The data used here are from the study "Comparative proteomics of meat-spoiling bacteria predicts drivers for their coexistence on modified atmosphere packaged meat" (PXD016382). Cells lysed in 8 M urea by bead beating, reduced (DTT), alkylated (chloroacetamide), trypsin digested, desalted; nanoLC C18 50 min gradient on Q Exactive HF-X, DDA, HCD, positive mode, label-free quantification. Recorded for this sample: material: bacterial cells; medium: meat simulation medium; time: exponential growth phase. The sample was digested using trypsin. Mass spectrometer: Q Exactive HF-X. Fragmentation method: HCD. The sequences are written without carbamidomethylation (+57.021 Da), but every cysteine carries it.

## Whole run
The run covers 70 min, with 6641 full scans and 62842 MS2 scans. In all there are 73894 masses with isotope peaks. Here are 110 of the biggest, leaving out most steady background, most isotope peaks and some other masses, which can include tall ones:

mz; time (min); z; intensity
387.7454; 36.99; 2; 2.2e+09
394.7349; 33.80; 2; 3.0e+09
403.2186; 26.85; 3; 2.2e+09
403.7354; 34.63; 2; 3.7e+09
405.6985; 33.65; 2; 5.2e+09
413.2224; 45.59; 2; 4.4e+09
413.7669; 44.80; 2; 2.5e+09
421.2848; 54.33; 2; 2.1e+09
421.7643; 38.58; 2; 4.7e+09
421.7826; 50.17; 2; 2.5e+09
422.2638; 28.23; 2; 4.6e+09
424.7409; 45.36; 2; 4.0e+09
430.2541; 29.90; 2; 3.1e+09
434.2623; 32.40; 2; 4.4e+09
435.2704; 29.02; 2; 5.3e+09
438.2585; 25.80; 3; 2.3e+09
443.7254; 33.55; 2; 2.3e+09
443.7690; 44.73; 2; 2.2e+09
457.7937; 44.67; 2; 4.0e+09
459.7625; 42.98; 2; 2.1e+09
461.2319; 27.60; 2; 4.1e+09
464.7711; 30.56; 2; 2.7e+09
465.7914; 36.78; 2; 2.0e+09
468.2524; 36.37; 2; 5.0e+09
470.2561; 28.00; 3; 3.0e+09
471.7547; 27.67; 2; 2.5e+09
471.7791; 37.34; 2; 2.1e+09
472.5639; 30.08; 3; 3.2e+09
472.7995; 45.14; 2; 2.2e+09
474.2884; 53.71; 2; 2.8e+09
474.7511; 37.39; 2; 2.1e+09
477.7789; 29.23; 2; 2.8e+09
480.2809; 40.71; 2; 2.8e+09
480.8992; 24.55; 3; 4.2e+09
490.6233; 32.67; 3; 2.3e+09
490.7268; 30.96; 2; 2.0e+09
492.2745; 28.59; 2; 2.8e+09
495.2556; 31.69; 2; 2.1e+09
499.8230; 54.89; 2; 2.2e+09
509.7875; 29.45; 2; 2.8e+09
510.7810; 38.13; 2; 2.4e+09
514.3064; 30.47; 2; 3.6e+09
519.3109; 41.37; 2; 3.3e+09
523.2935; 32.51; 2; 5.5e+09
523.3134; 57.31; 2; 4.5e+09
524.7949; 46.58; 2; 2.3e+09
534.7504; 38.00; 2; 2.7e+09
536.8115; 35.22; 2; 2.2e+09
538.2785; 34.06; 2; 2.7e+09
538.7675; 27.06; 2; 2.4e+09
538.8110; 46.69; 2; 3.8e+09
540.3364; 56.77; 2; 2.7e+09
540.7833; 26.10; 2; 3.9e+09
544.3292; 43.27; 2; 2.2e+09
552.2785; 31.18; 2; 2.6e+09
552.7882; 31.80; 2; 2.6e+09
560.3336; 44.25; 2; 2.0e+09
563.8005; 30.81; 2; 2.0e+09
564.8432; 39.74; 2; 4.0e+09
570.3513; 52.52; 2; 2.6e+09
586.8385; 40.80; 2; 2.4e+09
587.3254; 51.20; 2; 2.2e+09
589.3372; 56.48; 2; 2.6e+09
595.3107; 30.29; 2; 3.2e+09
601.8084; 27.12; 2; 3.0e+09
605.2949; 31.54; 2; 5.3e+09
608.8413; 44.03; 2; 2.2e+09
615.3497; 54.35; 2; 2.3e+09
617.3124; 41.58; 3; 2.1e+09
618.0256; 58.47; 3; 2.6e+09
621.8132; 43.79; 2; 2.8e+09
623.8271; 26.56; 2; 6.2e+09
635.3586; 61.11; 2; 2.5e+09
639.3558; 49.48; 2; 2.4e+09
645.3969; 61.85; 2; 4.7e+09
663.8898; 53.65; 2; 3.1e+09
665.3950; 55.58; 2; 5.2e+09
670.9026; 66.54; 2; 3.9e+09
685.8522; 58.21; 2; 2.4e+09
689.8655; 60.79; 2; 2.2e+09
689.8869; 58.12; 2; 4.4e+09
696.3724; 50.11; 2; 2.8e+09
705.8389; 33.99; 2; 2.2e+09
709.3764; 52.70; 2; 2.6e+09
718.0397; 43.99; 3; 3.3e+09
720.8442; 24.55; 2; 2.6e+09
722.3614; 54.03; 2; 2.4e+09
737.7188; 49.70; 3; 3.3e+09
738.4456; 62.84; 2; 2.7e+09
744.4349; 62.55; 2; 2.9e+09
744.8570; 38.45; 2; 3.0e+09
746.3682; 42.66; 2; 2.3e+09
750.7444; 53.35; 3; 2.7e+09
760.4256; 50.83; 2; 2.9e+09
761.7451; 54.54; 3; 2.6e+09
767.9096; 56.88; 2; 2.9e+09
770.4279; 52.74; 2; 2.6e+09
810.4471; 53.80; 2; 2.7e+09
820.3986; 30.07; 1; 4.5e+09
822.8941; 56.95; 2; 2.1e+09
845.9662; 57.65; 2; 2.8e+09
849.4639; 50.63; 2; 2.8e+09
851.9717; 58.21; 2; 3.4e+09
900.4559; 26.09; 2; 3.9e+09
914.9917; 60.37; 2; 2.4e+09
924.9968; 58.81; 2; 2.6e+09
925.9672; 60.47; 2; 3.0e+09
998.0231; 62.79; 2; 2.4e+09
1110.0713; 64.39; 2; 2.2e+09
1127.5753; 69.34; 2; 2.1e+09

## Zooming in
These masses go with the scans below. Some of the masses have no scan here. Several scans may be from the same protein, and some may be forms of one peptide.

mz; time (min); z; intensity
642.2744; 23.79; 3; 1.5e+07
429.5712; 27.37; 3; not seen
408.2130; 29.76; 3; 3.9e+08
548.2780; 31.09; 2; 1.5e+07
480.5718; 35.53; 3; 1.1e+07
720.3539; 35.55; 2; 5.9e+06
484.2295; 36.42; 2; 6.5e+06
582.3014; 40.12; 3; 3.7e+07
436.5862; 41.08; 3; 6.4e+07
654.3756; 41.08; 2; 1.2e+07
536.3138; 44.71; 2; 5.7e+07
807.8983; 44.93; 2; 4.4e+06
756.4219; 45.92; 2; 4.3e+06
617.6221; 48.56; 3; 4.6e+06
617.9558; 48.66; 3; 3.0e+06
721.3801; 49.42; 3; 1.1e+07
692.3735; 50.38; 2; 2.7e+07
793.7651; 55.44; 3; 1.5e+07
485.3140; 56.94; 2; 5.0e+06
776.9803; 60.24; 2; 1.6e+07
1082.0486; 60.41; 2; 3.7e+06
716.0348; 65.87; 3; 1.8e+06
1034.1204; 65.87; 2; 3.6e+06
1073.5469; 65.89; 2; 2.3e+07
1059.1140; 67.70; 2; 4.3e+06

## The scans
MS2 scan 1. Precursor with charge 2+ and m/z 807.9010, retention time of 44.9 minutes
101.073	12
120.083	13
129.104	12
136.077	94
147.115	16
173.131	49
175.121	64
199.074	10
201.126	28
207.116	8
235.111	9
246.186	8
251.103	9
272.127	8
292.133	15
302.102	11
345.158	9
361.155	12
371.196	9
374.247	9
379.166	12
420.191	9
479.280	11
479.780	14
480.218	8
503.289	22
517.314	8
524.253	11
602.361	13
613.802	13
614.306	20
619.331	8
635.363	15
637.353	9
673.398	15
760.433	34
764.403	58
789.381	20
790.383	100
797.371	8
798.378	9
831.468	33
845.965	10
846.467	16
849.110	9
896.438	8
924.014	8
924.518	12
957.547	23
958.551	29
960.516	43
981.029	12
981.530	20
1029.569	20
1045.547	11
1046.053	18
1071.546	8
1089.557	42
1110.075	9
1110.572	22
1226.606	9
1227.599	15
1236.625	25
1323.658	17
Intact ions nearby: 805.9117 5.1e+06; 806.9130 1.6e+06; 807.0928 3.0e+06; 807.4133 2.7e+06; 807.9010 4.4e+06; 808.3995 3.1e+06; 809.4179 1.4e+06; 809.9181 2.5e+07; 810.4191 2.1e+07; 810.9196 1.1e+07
Matches:
* AGYSFEEASAVEQVK: confident, 99%
Peak assignments: 101.073 a2, 120.083 imm(F), 129.104 y1-H2O, 136.077 imm(Y), 147.115 y1, 246.186 y2, 292.133 b3, 361.155 b4-H2O, 374.247 y3, 379.166 b4, 503.289 y4, 602.361 y5, 673.398 y6, 760.433 y7, 831.468 y8, 960.516 y9, 1071.546 y10-H2O, 1089.557 y10, 1236.625 y11, 1323.658 y12

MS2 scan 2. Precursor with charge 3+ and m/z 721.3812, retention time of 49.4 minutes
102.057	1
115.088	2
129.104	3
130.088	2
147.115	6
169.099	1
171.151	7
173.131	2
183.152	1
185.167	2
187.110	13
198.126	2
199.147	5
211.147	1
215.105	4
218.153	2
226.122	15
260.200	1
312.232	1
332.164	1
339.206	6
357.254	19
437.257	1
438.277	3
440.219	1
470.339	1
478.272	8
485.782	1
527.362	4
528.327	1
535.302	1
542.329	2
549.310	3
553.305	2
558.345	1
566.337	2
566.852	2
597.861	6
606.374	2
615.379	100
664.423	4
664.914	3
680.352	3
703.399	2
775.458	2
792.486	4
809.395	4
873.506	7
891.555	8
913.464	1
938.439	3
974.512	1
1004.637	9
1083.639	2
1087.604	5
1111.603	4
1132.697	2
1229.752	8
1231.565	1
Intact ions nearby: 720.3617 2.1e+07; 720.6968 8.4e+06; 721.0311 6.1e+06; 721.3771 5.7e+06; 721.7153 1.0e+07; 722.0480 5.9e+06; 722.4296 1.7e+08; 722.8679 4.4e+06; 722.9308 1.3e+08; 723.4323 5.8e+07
Matches:
* VVILAHGYSGNLEEMAPYAK: confident, 99%
Peak assignments: 102.057 imm(E), 129.104 y1-H2O, 130.088 y1-NH3, 147.115 y1, 171.151 a2, 199.147 b2, 218.153 y2, 312.232 b3, 332.164 y6-NH3++, 478.272 y4, 549.310 y5, 680.352 y6, 809.395 y7, 938.439 y8, 1111.603 b11

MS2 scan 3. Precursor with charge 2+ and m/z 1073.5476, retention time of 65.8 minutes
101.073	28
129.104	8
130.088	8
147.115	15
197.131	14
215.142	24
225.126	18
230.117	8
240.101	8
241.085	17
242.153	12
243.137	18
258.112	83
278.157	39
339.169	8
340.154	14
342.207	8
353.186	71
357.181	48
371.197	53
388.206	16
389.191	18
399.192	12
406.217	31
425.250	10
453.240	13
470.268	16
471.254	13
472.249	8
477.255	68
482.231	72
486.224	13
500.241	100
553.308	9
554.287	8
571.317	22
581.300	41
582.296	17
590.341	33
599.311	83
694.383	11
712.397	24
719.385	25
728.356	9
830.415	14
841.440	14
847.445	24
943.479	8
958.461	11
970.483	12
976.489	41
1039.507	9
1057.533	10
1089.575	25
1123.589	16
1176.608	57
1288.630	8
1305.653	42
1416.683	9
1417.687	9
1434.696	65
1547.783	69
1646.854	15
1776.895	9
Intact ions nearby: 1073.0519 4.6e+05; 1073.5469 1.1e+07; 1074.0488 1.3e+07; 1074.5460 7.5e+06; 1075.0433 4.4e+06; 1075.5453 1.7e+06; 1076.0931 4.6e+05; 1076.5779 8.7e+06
Matches:
* EIQEVIEESLEQELAQMK: confident, 99%
Peak assignments: 101.073 imm(Q), 129.104 y1-H2O, 130.088 y1-NH3, 147.115 y1, 215.142 a2, 225.126 b2-H2O, 230.117 int QE-CO, 240.101 int QE-H2O, 242.153 int IQ, 243.137 b2, 258.112 int QE, 278.157 y2, 339.169 int QEV-H2O, 342.207 int EVI, 353.186 b3-H2O, 357.181 int QEV, 371.197 b3, 388.206 y3-H2O, 389.191 y3-NH3, 406.217 y3, 470.268 int IQEV, 471.254 int EVIE, 472.249 a4, 477.255 y4, 482.231 b4-H2O, 500.241 b4, 571.317 a5, 581.300 b5-H2O, 590.341 y5, 599.311 b5, 694.383 b6-H2O, 712.397 b6, 719.385 y6, 830.415 y7-NH3, 841.440 b7, 847.445 y7, 943.479 y16-H2O++, 970.483 b8, 976.489 y8, 1039.507 b9-H2O, 1089.575 y9, 1176.608 y10, 1288.630 y11-NH3, 1305.653 y11, 1416.683 y12-H2O, 1417.687 y12-H2O 13C, 1434.696 y12, 1547.783 y13, 1646.854 y14

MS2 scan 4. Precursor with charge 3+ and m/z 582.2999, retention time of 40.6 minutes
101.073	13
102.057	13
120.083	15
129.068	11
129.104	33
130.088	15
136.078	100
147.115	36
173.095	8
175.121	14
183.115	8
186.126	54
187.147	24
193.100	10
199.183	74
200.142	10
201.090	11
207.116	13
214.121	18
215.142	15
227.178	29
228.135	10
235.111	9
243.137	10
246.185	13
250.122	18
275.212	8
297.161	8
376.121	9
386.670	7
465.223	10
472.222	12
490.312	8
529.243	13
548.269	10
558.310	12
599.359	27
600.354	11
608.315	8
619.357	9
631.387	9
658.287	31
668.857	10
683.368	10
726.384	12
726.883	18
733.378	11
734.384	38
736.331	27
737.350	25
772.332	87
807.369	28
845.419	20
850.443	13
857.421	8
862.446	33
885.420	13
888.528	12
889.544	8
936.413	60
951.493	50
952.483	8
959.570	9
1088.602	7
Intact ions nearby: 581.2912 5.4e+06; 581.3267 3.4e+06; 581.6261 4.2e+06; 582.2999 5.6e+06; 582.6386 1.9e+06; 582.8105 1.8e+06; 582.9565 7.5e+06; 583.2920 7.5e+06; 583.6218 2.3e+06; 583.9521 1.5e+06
Matches:
* AGYSFEEASAVEQVKK via the M+2 peak: probable, 95%
Peak assignments: 101.073 a2, 102.057 imm(E), 120.083 imm(F), 129.068 b2, 129.104 y1-H2O, 130.088 y1-NH3, 136.078 imm(Y), 147.115 y1, 275.212 y2, 631.387 y5, 726.384 y13++, 726.883 y13++ 13C, 888.528 y8, 959.570 y9, 1088.602 y10

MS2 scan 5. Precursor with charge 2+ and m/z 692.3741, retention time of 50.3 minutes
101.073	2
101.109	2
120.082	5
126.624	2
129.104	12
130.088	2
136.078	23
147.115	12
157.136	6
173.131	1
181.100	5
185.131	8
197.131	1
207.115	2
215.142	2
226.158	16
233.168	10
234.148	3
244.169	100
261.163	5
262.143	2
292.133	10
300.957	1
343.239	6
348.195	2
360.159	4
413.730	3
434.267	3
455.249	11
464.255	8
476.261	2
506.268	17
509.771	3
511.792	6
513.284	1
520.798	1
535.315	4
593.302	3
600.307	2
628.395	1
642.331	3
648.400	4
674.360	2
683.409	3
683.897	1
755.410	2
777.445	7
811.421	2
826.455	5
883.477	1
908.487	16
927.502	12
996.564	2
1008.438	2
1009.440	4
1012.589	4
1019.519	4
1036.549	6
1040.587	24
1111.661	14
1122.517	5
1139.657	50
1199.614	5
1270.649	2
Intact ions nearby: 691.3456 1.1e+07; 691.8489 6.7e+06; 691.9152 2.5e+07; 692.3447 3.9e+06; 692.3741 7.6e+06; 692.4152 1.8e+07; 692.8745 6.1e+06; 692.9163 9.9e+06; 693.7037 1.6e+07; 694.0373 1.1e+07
Matches:
* LAYQMELTSLSK: confident, 99%
Peak assignments: 101.073 imm(Q), 101.109 imm(K), 129.104 y1-H2O, 130.088 y1-NH3, 136.078 imm(Y), 147.115 y1, 157.136 a2, 185.131 b2, 234.148 y2, 348.195 b3, 434.267 y4, 476.261 b4, 509.771 y9-H2O++, 535.315 y5, 600.307 y10++, 648.400 y6, 777.445 y7, 908.487 y8, 1019.519 y9-NH3, 1036.549 y9, 1199.614 y10, 1270.649 y11

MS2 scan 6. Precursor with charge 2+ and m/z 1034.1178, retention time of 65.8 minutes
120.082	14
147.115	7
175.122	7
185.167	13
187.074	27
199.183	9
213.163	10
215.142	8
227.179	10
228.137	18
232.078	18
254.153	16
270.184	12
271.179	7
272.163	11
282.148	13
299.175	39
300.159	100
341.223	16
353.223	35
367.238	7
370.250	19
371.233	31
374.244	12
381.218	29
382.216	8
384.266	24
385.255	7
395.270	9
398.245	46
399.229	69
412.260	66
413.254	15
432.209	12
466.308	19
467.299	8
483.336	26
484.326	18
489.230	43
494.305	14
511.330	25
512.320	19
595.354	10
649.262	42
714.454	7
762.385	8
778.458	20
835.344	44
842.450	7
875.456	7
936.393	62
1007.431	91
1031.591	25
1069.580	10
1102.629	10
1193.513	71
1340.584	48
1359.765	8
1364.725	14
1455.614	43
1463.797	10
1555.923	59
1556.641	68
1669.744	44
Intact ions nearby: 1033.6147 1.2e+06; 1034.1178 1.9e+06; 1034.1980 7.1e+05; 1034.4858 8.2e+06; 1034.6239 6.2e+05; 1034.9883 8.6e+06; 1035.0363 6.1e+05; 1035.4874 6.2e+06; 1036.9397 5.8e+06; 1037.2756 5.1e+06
Matches:
* GGIIAVPVGQFEAIQVLGIGK via the M+1 peak: probable, 85%
Peak assignments: 120.082 imm(F), 147.115 y1, 228.137 b3, 341.223 b4, 374.244 y4, 384.266 a5, 412.260 b5, 483.336 a6, 511.330 b6, 714.454 y7, 778.458 y15++, 1463.797 b15-NH3

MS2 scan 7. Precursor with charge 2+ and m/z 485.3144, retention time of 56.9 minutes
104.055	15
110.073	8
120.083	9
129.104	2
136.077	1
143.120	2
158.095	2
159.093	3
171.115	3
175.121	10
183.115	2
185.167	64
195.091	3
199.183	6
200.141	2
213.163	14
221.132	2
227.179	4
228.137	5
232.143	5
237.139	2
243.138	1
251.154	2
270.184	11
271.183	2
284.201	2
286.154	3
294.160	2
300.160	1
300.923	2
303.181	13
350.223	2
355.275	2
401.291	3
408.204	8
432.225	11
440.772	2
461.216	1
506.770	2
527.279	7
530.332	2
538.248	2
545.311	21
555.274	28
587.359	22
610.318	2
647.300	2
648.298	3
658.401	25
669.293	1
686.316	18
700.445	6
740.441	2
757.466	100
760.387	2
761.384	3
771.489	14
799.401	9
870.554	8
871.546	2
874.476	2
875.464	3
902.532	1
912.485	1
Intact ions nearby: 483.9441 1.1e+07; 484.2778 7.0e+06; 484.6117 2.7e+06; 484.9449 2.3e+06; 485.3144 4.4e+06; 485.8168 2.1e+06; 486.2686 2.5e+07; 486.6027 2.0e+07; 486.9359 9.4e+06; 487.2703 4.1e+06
Matches:
* VIGLGELLR: confident, 99%
Peak assignments: 143.120 int IG-CO, 158.095 y1-NH3, 171.115 int IG, 175.121 y1, 185.167 a2, 199.183 int LL-CO, 213.163 b2, 227.179 int LL, 228.137 int GLG, 243.138 int EL, 270.184 b3, 271.183 y2-NH3, 284.201 int IGL, 300.160 int LGE, 401.291 y3, 530.332 y4, 587.359 y5, 700.445 y6, 740.441 y7-NH3, 757.466 y7, 870.554 y8

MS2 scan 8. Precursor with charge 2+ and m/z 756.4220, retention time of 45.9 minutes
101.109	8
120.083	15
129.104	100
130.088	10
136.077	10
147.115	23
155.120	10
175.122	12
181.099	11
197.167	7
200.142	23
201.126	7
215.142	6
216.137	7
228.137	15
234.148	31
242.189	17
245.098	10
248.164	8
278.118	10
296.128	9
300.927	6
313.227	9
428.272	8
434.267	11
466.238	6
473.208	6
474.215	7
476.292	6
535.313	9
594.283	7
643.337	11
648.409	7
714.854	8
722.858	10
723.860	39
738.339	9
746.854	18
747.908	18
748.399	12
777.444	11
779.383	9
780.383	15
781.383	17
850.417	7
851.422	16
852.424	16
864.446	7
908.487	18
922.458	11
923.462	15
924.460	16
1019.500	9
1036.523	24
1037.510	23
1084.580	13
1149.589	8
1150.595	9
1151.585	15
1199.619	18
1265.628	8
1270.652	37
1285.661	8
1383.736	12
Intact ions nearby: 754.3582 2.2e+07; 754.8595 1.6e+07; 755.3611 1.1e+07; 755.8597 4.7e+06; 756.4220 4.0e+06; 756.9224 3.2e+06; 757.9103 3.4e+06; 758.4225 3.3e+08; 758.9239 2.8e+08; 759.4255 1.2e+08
Relative to scan 5, the neutral mass is about 128.10 Da heavier. Shared peaks include that scan's y1, y2, y4, y5, y7, y8, y10 and y11. Moved by the same mass: that scan's b2 to 313.227 (b3 here), b3 to 476.292 (b4 here).
Matches:
* KLAYQMELTSLSK: confident, 99%
Peak assignments: 101.109 a1, 129.104 y1-H2O, 130.088 y1-NH3, 136.077 imm(Y), 147.115 y1, 216.137 y2-H2O, 234.148 y2, 242.189 b2, 313.227 b3, 434.267 y4, 476.292 b4, 535.313 y5, 747.908 precursor-NH3++, 777.444 y7, 864.446 b7, 908.487 y8, 1199.619 y10, 1270.652 y11, 1383.736 y12

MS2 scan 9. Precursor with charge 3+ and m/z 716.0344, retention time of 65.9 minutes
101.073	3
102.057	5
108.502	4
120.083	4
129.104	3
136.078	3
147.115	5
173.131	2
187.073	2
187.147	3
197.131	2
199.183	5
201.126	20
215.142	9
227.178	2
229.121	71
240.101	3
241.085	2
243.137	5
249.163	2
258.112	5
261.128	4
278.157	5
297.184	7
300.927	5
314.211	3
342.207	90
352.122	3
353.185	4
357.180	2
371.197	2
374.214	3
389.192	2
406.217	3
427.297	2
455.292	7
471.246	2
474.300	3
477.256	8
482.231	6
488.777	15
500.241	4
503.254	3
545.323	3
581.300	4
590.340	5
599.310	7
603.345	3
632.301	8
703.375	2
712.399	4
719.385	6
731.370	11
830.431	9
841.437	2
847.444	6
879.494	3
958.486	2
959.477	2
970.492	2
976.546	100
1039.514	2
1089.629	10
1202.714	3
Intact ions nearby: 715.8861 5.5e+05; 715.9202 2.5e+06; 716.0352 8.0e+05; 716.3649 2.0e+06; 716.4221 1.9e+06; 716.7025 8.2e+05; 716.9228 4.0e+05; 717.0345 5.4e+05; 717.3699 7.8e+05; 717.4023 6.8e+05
The same neutral mass as scan 3, in a different charge state and at about the same time. Recurring here: that scan's b8, y1, y2, y3, y4, y5, y6 and y7.
Matches:
* EIQEVIEESLEQELAQMK: confident, 99%
Peak assignments: 101.073 imm(Q), 102.057 a1, 129.104 y1-H2O, 147.115 y1, 215.142 a2, 243.137 b2, 261.128 y2-NH3, 278.157 y2, 353.185 b3-H2O, 371.197 b3, 389.192 y3-NH3, 406.217 y3, 477.256 y4, 482.231 b4-H2O, 500.241 b4, 581.300 b5-H2O, 590.340 y5, 599.310 b5, 712.399 b6, 719.385 y6, 841.437 b7, 847.444 y7, 958.486 y8-H2O, 970.492 b8, 1039.514 b9-H2O
Apparently also in the isolation window: DLLIPYIEEVVK, charge 2, m/z 715.92; its peaks: 229.121 b2, 342.207 b3, 455.292 b4, 474.300 y4, 603.345 y5, 879.494 y7, 976.546 y8, 1089.629 y9, 1202.714 y10

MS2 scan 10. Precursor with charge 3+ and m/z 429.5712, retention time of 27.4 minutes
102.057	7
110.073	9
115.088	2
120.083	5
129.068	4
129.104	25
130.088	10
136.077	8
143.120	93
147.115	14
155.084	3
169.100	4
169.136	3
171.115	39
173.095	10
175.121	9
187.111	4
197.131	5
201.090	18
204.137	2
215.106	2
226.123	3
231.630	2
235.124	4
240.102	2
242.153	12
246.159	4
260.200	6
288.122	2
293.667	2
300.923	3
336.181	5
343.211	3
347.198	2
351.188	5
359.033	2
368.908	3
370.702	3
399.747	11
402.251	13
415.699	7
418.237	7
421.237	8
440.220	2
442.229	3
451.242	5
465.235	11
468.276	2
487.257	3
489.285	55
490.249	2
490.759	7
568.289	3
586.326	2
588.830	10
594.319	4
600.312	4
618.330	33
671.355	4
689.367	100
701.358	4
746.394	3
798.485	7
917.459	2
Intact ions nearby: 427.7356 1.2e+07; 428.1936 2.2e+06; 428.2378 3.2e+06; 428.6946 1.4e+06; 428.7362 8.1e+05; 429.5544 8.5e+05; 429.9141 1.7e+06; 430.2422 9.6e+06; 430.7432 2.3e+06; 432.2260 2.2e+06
Matches:
* VDKKDPWAAEK: probable, 90%
Peak assignments: 102.057 imm(E), 129.104 y1-H2O, 130.088 y1-NH3, 147.115 y1, 187.111 a2, 215.106 b2, 293.667 b5++, 347.198 y3, 351.188 y6++, 418.237 y4, 586.326 b5, 594.319 y10++
Apparently also in the isolation window: GIAESGVAR, charge 2, m/z 430.24; its peaks: 171.115 b2, 175.121 y1, 242.153 b3, 246.159 y2, 402.251 y4, 489.285 y5, 618.330 y6, 689.367 y7

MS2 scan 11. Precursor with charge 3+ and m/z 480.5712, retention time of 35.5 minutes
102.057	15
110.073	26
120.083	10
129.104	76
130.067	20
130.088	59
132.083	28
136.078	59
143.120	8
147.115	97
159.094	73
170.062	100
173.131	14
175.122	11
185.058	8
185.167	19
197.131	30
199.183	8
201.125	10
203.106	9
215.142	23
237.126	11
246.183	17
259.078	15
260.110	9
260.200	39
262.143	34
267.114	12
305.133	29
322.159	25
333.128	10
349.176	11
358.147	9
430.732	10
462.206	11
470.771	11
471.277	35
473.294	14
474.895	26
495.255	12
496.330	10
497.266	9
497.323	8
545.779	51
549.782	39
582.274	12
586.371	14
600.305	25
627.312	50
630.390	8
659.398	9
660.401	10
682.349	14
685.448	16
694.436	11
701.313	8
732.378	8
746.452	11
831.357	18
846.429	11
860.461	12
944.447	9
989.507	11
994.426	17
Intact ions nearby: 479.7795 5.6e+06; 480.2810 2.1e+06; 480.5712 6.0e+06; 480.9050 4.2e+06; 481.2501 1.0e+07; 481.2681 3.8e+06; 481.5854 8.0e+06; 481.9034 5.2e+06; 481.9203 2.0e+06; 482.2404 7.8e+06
Matches:
* WYTEADREEIK: confident, 99%
Peak assignments: 102.057 imm(E), 129.104 y1-H2O, 130.088 y1-NH3, 136.078 imm(Y), 147.115 y1, 159.094 imm(W), 260.200 y2, 322.159 a2, 430.732 y7++, 474.895 precursor-NH3+++, 495.255 y8++, 545.779 y9++, 627.312 y10++, 860.461 y7, 989.507 y8

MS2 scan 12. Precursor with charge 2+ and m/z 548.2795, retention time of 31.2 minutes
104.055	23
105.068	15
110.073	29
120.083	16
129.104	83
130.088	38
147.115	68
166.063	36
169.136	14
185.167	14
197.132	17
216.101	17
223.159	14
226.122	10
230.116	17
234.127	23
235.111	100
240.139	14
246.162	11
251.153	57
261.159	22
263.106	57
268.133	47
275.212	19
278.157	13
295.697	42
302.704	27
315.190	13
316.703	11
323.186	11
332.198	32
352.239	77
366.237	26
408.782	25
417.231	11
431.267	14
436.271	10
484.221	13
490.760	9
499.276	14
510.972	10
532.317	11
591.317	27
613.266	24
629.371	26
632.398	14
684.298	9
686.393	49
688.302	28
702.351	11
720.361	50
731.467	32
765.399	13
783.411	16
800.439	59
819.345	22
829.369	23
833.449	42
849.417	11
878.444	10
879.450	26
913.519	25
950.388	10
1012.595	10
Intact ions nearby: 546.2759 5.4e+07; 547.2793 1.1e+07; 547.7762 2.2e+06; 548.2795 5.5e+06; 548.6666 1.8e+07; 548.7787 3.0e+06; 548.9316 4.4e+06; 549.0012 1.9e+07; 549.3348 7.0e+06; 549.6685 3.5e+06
Matches:
* DFLESNDKK: confident, 99%
Peak assignments: 120.083 imm(F), 129.104 y1-H2O, 130.088 y1-NH3, 147.115 y1, 235.111 a2, 263.106 b2, 275.212 y2, 417.231 y7++, 490.760 y8++, 591.317 y5, 688.302 b6-H2O, 702.351 y6-H2O, 720.361 y6, 833.449 y7
Apparently also in the isolation window: IHGKPVVINGPTVANK, charge 3, m/z 548.67; its peaks: 251.153 b2, 261.159 y2, 332.198 y3, 431.267 y4, 436.271 b4, 532.317 y5, 629.371 y6, 632.398 b6, 686.393 y7, 731.467 b7, 800.439 y8, 913.519 y9, 1012.595 y10

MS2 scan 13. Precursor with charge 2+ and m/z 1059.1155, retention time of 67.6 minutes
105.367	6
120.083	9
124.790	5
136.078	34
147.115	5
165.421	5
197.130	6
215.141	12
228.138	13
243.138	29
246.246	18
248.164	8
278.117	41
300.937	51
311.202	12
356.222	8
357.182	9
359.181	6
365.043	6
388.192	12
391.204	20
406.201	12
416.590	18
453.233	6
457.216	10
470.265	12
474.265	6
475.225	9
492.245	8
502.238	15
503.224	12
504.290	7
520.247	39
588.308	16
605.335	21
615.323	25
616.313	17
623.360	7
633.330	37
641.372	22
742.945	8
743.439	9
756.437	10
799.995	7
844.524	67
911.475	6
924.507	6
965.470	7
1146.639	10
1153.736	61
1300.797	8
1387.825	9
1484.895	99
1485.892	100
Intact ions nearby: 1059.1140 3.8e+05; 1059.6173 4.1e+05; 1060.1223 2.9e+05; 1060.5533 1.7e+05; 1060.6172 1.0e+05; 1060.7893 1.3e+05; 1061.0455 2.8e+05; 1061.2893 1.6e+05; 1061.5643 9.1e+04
Matches:
* ELYNLPSFPLVPITSVVTK: confident, 99%
Peak assignments: 120.083 imm(F), 136.078 imm(Y), 147.115 y1, 197.130 int VP, 215.141 a2, 228.138 int NL, 243.138 b2, 248.164 y2, 278.117 int YN, 388.192 b3-H2O, 391.204 int LYN, 406.201 b3, 502.238 b4-H2O, 503.224 b4-NH3, 504.290 int LYNL, 520.247 b4, 605.335 a5, 615.323 b5-H2O, 616.313 b5-NH3, 633.330 b5, 641.372 int PSFPLV, 742.945 y14++, 844.524 y8, 1153.736 y11, 1300.797 y12, 1387.825 y13, 1484.895 y14, 1485.892 y14 13C

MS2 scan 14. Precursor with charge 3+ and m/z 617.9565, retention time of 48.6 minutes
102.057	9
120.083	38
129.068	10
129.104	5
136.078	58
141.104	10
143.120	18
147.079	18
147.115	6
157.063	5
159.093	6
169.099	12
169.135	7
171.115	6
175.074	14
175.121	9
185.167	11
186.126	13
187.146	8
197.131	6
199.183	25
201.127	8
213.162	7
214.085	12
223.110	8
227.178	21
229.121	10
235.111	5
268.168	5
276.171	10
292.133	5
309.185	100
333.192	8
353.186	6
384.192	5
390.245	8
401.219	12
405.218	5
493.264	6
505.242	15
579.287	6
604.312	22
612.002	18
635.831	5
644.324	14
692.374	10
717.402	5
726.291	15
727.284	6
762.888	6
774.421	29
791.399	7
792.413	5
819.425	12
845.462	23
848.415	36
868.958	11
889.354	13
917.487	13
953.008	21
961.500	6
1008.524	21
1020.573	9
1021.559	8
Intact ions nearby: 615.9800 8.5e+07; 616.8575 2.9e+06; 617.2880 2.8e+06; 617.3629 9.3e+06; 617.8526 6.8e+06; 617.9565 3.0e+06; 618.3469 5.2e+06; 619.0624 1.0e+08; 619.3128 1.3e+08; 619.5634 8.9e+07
Matches:
* GHGSSEGNYIGFGWPER via the M+2 peak: probable, 90%
Peak assignments: 102.057 imm(E), 120.083 imm(F), 136.078 imm(Y), 159.093 imm(W), 175.121 y1, 384.192 y3-NH3, 401.219 y3, 644.324 y5, 726.291 b8, 791.399 y6, 848.415 y7, 889.354 b9, 961.500 y8

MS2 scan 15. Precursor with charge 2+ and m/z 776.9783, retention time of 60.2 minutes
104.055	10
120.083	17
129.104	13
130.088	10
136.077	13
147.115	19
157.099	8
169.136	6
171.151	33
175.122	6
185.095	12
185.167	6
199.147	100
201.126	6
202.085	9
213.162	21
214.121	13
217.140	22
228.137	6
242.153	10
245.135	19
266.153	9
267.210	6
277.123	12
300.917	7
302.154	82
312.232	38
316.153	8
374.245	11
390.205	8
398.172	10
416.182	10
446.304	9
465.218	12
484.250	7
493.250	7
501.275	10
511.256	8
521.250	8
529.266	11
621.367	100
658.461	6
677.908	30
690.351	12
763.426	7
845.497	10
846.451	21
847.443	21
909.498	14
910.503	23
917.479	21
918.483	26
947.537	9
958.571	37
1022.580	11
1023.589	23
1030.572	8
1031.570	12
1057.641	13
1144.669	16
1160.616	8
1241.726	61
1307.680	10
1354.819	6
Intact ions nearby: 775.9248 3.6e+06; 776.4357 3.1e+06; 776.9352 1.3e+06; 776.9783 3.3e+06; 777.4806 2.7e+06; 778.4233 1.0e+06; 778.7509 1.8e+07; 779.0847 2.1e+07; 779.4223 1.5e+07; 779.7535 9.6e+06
Matches:
* VVLPSVGNEVISLVK: confident, 99%
Peak assignments: 129.104 y1-H2O, 130.088 y1-NH3, 147.115 y1, 157.099 int VG, 171.151 a2, 185.095 int PS, 185.167 int VL-CO, 199.147 b2, 201.126 int IS, 213.162 int VL, 312.232 b3, 446.304 y4, 621.367 y12++, 658.461 y6, 677.908 y13++, 958.571 y9, 1057.641 y10, 1144.669 y11, 1241.726 y12, 1354.819 y13
Apparently also in the isolation window: GGVSDIIFQM(+15.99)IGGLK, charge 2, m/z 775.93; its peaks: 214.121 b3, 374.245 y4, 416.182 b5, 529.266 b6, 909.498 y8, 917.479 b9, 1022.580 y9

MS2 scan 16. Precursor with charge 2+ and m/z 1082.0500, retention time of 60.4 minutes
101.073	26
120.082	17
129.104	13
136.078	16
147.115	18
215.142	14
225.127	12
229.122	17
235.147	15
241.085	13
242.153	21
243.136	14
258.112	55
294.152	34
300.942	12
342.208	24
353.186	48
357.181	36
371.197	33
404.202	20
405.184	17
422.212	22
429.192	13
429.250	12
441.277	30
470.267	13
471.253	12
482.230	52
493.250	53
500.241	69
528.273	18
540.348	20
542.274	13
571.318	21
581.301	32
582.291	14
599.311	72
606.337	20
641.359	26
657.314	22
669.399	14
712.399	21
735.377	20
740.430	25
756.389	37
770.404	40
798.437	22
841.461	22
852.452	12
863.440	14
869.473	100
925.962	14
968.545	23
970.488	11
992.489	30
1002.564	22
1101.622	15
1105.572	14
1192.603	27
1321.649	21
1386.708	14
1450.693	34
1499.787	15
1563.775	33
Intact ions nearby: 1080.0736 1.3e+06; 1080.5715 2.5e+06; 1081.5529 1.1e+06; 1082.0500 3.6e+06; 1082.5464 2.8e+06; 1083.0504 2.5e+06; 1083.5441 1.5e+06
Matches:
* EIQEVIEESLEQELAQM(+15.99)K via the M+1 peak: confident, 99%
Peak assignments: 101.073 imm(Q), 129.104 y1-H2O, 147.115 y1, 215.142 a2, 225.127 b2-H2O, 229.122 int EV, 242.153 int IQ, 243.136 b2, 258.112 int QE, 294.152 y2, 342.208 int EVI, 353.186 b3-H2O, 357.181 int QEV, 371.197 b3, 404.202 y3-H2O, 405.184 y3-NH3, 422.212 y3, 429.250 y4-CH4SO, 470.267 int IQEV, 471.253 int EVIE, 482.230 b4-H2O, 493.250 y4, 500.241 b4, 571.318 a5, 581.301 b5-H2O, 582.291 b5-NH3, 599.311 b5, 606.337 y5, 712.399 b6, 735.377 y6, 863.440 y7, 970.488 b8, 992.489 y8, 1105.572 y9, 1192.603 y10, 1321.649 y11, 1450.693 y12, 1499.787 y13-CH4SO, 1563.775 y13

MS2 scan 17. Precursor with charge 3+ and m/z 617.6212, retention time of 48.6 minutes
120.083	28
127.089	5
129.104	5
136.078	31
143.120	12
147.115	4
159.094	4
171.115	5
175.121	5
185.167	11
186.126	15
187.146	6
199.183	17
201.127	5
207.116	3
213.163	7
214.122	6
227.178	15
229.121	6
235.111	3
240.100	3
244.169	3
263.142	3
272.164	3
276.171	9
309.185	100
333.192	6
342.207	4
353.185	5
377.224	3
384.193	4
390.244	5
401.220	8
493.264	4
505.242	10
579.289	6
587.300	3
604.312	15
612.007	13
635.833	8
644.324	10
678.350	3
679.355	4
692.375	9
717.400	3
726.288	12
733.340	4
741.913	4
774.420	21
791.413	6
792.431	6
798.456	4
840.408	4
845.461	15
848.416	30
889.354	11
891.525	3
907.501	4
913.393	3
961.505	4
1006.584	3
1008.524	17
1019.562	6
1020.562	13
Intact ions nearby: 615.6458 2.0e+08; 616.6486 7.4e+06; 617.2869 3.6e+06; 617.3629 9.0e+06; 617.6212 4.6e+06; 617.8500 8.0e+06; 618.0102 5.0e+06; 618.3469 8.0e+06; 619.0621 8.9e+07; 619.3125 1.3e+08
Matches:
* GHGSSEGNYIGFGWPER via the M+1 peak: probable, 90%
Peak assignments: 120.083 imm(F), 136.078 imm(Y), 159.094 imm(W), 175.121 y1, 384.193 y3-NH3, 401.220 y3, 587.300 y4, 644.324 y5, 726.288 b8, 848.416 y7, 889.354 b9, 961.505 y8

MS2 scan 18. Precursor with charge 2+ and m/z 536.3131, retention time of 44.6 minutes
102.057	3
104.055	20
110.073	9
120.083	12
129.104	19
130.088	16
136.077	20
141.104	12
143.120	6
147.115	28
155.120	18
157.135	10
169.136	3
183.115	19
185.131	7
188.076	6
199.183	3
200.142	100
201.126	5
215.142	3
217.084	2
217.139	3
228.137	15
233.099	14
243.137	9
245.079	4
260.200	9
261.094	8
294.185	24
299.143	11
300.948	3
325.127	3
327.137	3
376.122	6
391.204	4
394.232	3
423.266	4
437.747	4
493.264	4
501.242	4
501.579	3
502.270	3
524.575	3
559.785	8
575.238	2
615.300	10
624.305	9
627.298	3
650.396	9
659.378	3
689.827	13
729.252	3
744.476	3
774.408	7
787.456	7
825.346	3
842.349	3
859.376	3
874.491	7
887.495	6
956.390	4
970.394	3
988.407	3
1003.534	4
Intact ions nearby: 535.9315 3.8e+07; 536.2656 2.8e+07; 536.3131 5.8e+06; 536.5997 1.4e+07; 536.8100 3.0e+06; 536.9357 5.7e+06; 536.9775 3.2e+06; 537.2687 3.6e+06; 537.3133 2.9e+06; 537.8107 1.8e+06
Matches:
* ALIDAIQAEK: probable, 90%
Peak assignments: 102.057 imm(E), 129.104 y1-H2O, 130.088 y1-NH3, 147.115 y1, 157.135 a2, 185.131 b2, 659.378 y6, 774.408 y7, 887.495 y8
Apparently also in the isolation window: NIMEDESHLNYLK, charge 3, m/z 535.93; its peaks: 228.137 b2, 260.200 y2, 423.266 y3, 650.396 y5, 787.456 y6, 874.491 y7, 956.390 b8, 1003.534 y8

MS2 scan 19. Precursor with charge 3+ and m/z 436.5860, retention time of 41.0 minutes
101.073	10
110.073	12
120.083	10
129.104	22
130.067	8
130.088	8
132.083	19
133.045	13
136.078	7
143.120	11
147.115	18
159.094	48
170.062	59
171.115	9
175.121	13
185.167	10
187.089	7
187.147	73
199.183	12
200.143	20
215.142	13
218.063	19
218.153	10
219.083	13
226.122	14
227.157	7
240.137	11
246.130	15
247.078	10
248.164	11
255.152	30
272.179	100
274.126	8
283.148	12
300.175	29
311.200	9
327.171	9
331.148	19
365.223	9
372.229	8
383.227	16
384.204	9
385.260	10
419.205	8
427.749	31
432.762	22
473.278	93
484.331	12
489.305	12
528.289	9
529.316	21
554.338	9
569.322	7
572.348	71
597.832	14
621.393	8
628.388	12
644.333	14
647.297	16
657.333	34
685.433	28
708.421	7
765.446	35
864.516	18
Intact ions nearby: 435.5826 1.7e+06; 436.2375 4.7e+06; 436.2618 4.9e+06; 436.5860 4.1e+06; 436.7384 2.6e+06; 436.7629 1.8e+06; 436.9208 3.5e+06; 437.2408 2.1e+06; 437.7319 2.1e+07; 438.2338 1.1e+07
Matches:
* LGCLVGSHVIPR: confident, 99%
Peak assignments: 110.073 imm(H), 133.045 imm(C(cam)), 143.120 a2, 171.115 b2, 175.121 y1, 255.152 y2-NH3, 272.179 y2, 311.200 y5++, 331.148 b3, 383.227 y7++, 385.260 y3, 432.762 y8++, 484.331 y4, 489.305 y9++, 569.322 y10++, 597.832 y11++, 621.393 y5, 708.421 y6, 765.446 y7, 864.516 y8

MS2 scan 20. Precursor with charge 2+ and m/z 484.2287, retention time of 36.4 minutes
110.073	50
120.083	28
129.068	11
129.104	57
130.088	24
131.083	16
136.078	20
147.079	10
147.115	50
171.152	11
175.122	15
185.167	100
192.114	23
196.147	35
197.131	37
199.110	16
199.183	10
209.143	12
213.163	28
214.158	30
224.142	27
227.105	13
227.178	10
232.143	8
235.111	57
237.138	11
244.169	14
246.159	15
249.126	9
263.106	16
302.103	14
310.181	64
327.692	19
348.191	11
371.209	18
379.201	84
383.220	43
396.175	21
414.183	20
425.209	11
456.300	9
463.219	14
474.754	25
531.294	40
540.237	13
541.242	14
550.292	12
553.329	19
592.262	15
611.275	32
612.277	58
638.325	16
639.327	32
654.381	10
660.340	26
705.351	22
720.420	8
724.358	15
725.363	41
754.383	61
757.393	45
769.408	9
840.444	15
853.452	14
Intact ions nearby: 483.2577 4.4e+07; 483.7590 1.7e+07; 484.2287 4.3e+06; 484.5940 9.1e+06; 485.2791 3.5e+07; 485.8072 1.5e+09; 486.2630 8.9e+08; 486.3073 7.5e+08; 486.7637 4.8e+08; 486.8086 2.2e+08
Against scan 12, the neutral mass is about 128.10 Da lighter. Shared peaks include that scan's b2 and y1. Moved by the same mass: scan 12's y5 to 463.219 (y4 here), y7 to 705.351 (y6 here).
Matches:
* DFLESNDK: probable, 90%
Peak assignments: 120.083 imm(F), 129.104 y1-H2O, 130.088 y1-NH3, 147.115 y1, 235.111 a2, 263.106 b2, 463.219 y4, 705.351 y6
Apparently also in the isolation window: QLIADDYK, charge 2, m/z 483.26; its peaks: 310.181 y2, 425.209 y3, 540.237 y4, 611.275 y5, 724.358 y6

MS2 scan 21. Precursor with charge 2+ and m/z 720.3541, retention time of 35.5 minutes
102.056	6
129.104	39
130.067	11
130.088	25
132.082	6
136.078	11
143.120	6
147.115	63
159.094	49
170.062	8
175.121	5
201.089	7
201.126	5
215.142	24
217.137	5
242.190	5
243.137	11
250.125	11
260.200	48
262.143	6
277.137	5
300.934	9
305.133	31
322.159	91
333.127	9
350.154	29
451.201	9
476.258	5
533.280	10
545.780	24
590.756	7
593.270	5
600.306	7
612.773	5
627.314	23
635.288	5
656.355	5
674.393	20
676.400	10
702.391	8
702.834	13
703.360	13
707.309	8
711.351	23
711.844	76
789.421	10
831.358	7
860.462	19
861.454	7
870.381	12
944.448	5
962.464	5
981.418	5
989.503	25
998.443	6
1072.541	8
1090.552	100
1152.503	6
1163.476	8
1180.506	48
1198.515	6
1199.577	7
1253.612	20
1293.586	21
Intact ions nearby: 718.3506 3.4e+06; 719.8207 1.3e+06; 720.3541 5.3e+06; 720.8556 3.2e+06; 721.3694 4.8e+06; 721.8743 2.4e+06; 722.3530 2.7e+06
Same neutral mass as scan 11, in a different charge state and at about the same time. Shared peaks include scan 11's y1, y2, y7, y8, y9++ and y10++.
Matches:
* WYTEADREEIK: confident, 99%
Peak assignments: 102.056 imm(E), 129.104 y1-H2O, 130.088 y1-NH3, 136.078 imm(Y), 147.115 y1, 159.094 imm(W), 201.089 int EA, 215.142 int EI-CO, 242.190 y2-H2O, 243.137 int EI, 260.200 y2, 322.159 a2, 350.154 b2, 451.201 b3, 545.780 y9++, 590.756 b9++, 627.314 y10++, 674.393 y5, 711.351 precursor-H2O++, 711.844 precursor-NH3++, 789.421 y6, 860.462 y7, 989.503 y8, 1072.541 y9-H2O, 1090.552 y9, 1152.503 a9, 1163.476 b9-NH3, 1180.506 b9, 1253.612 y10, 1293.586 b10

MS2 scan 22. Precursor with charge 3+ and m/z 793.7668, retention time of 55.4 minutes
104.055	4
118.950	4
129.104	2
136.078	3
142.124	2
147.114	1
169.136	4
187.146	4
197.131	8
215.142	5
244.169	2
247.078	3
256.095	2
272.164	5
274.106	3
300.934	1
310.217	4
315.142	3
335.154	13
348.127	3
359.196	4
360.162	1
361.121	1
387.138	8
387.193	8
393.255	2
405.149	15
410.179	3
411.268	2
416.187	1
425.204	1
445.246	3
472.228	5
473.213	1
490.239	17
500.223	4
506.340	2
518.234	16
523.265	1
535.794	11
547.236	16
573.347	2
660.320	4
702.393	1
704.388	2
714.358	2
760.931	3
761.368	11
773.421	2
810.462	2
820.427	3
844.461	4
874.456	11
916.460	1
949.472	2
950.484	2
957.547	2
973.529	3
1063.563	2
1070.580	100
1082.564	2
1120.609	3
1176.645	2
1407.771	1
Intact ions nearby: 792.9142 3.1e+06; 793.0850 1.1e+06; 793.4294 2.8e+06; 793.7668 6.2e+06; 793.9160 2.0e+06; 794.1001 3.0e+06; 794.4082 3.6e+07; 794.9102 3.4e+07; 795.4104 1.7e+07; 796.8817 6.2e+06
Matches:
* LTSNDDLVLSSIYIAAEKPSNK via the M+1 peak: probable, 90%
Peak assignments: 129.104 y1-H2O, 136.078 imm(Y), 147.114 y1, 187.146 a2, 197.131 b2-H2O, 215.142 b2, 445.246 y4, 573.347 y5, 702.393 y6, 704.388 y13++, 760.931 y14++, 773.421 y7, 810.462 y15++, 844.461 y8, 957.547 y9, 973.529 y18-NH3++, 1082.564 y20++, 1120.609 y10, 1407.771 y13

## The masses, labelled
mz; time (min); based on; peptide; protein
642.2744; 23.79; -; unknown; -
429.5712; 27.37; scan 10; VDKKDPWAAEK; Alpha/beta hydrolase (A0AAW9K2T4)
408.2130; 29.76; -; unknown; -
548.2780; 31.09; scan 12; DFLESNDKK; Alpha/beta hydrolase (A0AAW9K2T4)
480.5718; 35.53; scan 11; WYTEADREEIK; Alpha/beta hydrolase (A0AAW9K2T4)
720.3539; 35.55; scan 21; WYTEADREEIK; Alpha/beta hydrolase (A0AAW9K2T4)
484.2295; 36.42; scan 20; DFLESNDK; Alpha/beta hydrolase (A0AAW9K2T4)
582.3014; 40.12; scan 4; AGYSFEEASAVEQVKK via the M+2 peak; Alpha/beta hydrolase (A0AAW9K2T4)
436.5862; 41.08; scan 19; LGCLVGSHVIPR; BMC domain-containing protein (A0AAW9K267)
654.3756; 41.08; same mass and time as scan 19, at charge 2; LGCLVGSHVIPR; BMC domain-containing protein (A0AAW9K267)
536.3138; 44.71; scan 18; ALIDAIQAEK; BMC domain-containing protein (A0AAW9K267)
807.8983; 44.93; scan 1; AGYSFEEASAVEQVK; Alpha/beta hydrolase (A0AAW9K2T4)
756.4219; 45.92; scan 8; KLAYQMELTSLSK; BMC domain-containing protein (A0AAW9K267)
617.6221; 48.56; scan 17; GHGSSEGNYIGFGWPER via the M+1 peak; Alpha/beta hydrolase (A0AAW9K2T4)
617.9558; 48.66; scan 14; GHGSSEGNYIGFGWPER via the M+2 peak; Alpha/beta hydrolase (A0AAW9K2T4)
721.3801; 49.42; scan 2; VVILAHGYSGNLEEMAPYAK; Alpha/beta hydrolase (A0AAW9K2T4)
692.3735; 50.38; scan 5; LAYQMELTSLSK; BMC domain-containing protein (A0AAW9K267)
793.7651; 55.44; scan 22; LTSNDDLVLSSIYIAAEKPSNK via the M+1 peak; Alpha/beta hydrolase (A0AAW9K2T4)
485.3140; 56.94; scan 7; VIGLGELLR; Amino acid ABC transporter permease (A0AAW9K6I0)
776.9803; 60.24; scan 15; VVLPSVGNEVISLVK; Amino acid ABC transporter permease (A0AAW9K6I0)
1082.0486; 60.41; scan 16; EIQEVIEESLEQELAQM(+15.99)K via the M+1 peak; BMC domain-containing protein (A0AAW9K267)
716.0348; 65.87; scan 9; EIQEVIEESLEQELAQMK; BMC domain-containing protein (A0AAW9K267)
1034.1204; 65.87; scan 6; GGIIAVPVGQFEAIQVLGIGK via the M+1 peak; Amino acid ABC transporter permease (A0AAW9K6I0)
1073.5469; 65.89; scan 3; EIQEVIEESLEQELAQMK; BMC domain-containing protein (A0AAW9K267)
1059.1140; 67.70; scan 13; ELYNLPSFPLVPITSVVTK; Alpha/beta hydrolase (A0AAW9K2T4)

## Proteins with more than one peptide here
- Scans 1, 2, 4, 10, 11, 12, 13, 14, 17, 20, 21 and 22: 10 peptides of Alpha/beta hydrolase (RAK27_16000, A0AAW9K2T4). These scans cover residues 38-57, 59-111, 127-143, 209-227 and 230-245 of its 312 residues.
- Scans 3, 5, 8, 9, 16, 18 and 19: 5 peptides of BMC domain-containing protein (RAK27_04070, A0AAW9K267). These scans cover residues 68-79, 123-140, 146-158 and 168-177 of its 182 residues.
- Scans 6, 7 and 15: 3 peptides of Amino acid ABC transporter permease (RAK27_16350, A0AAW9K6I0). These scans cover residues 103-123, 138-152 and 159-167 of its 209 residues.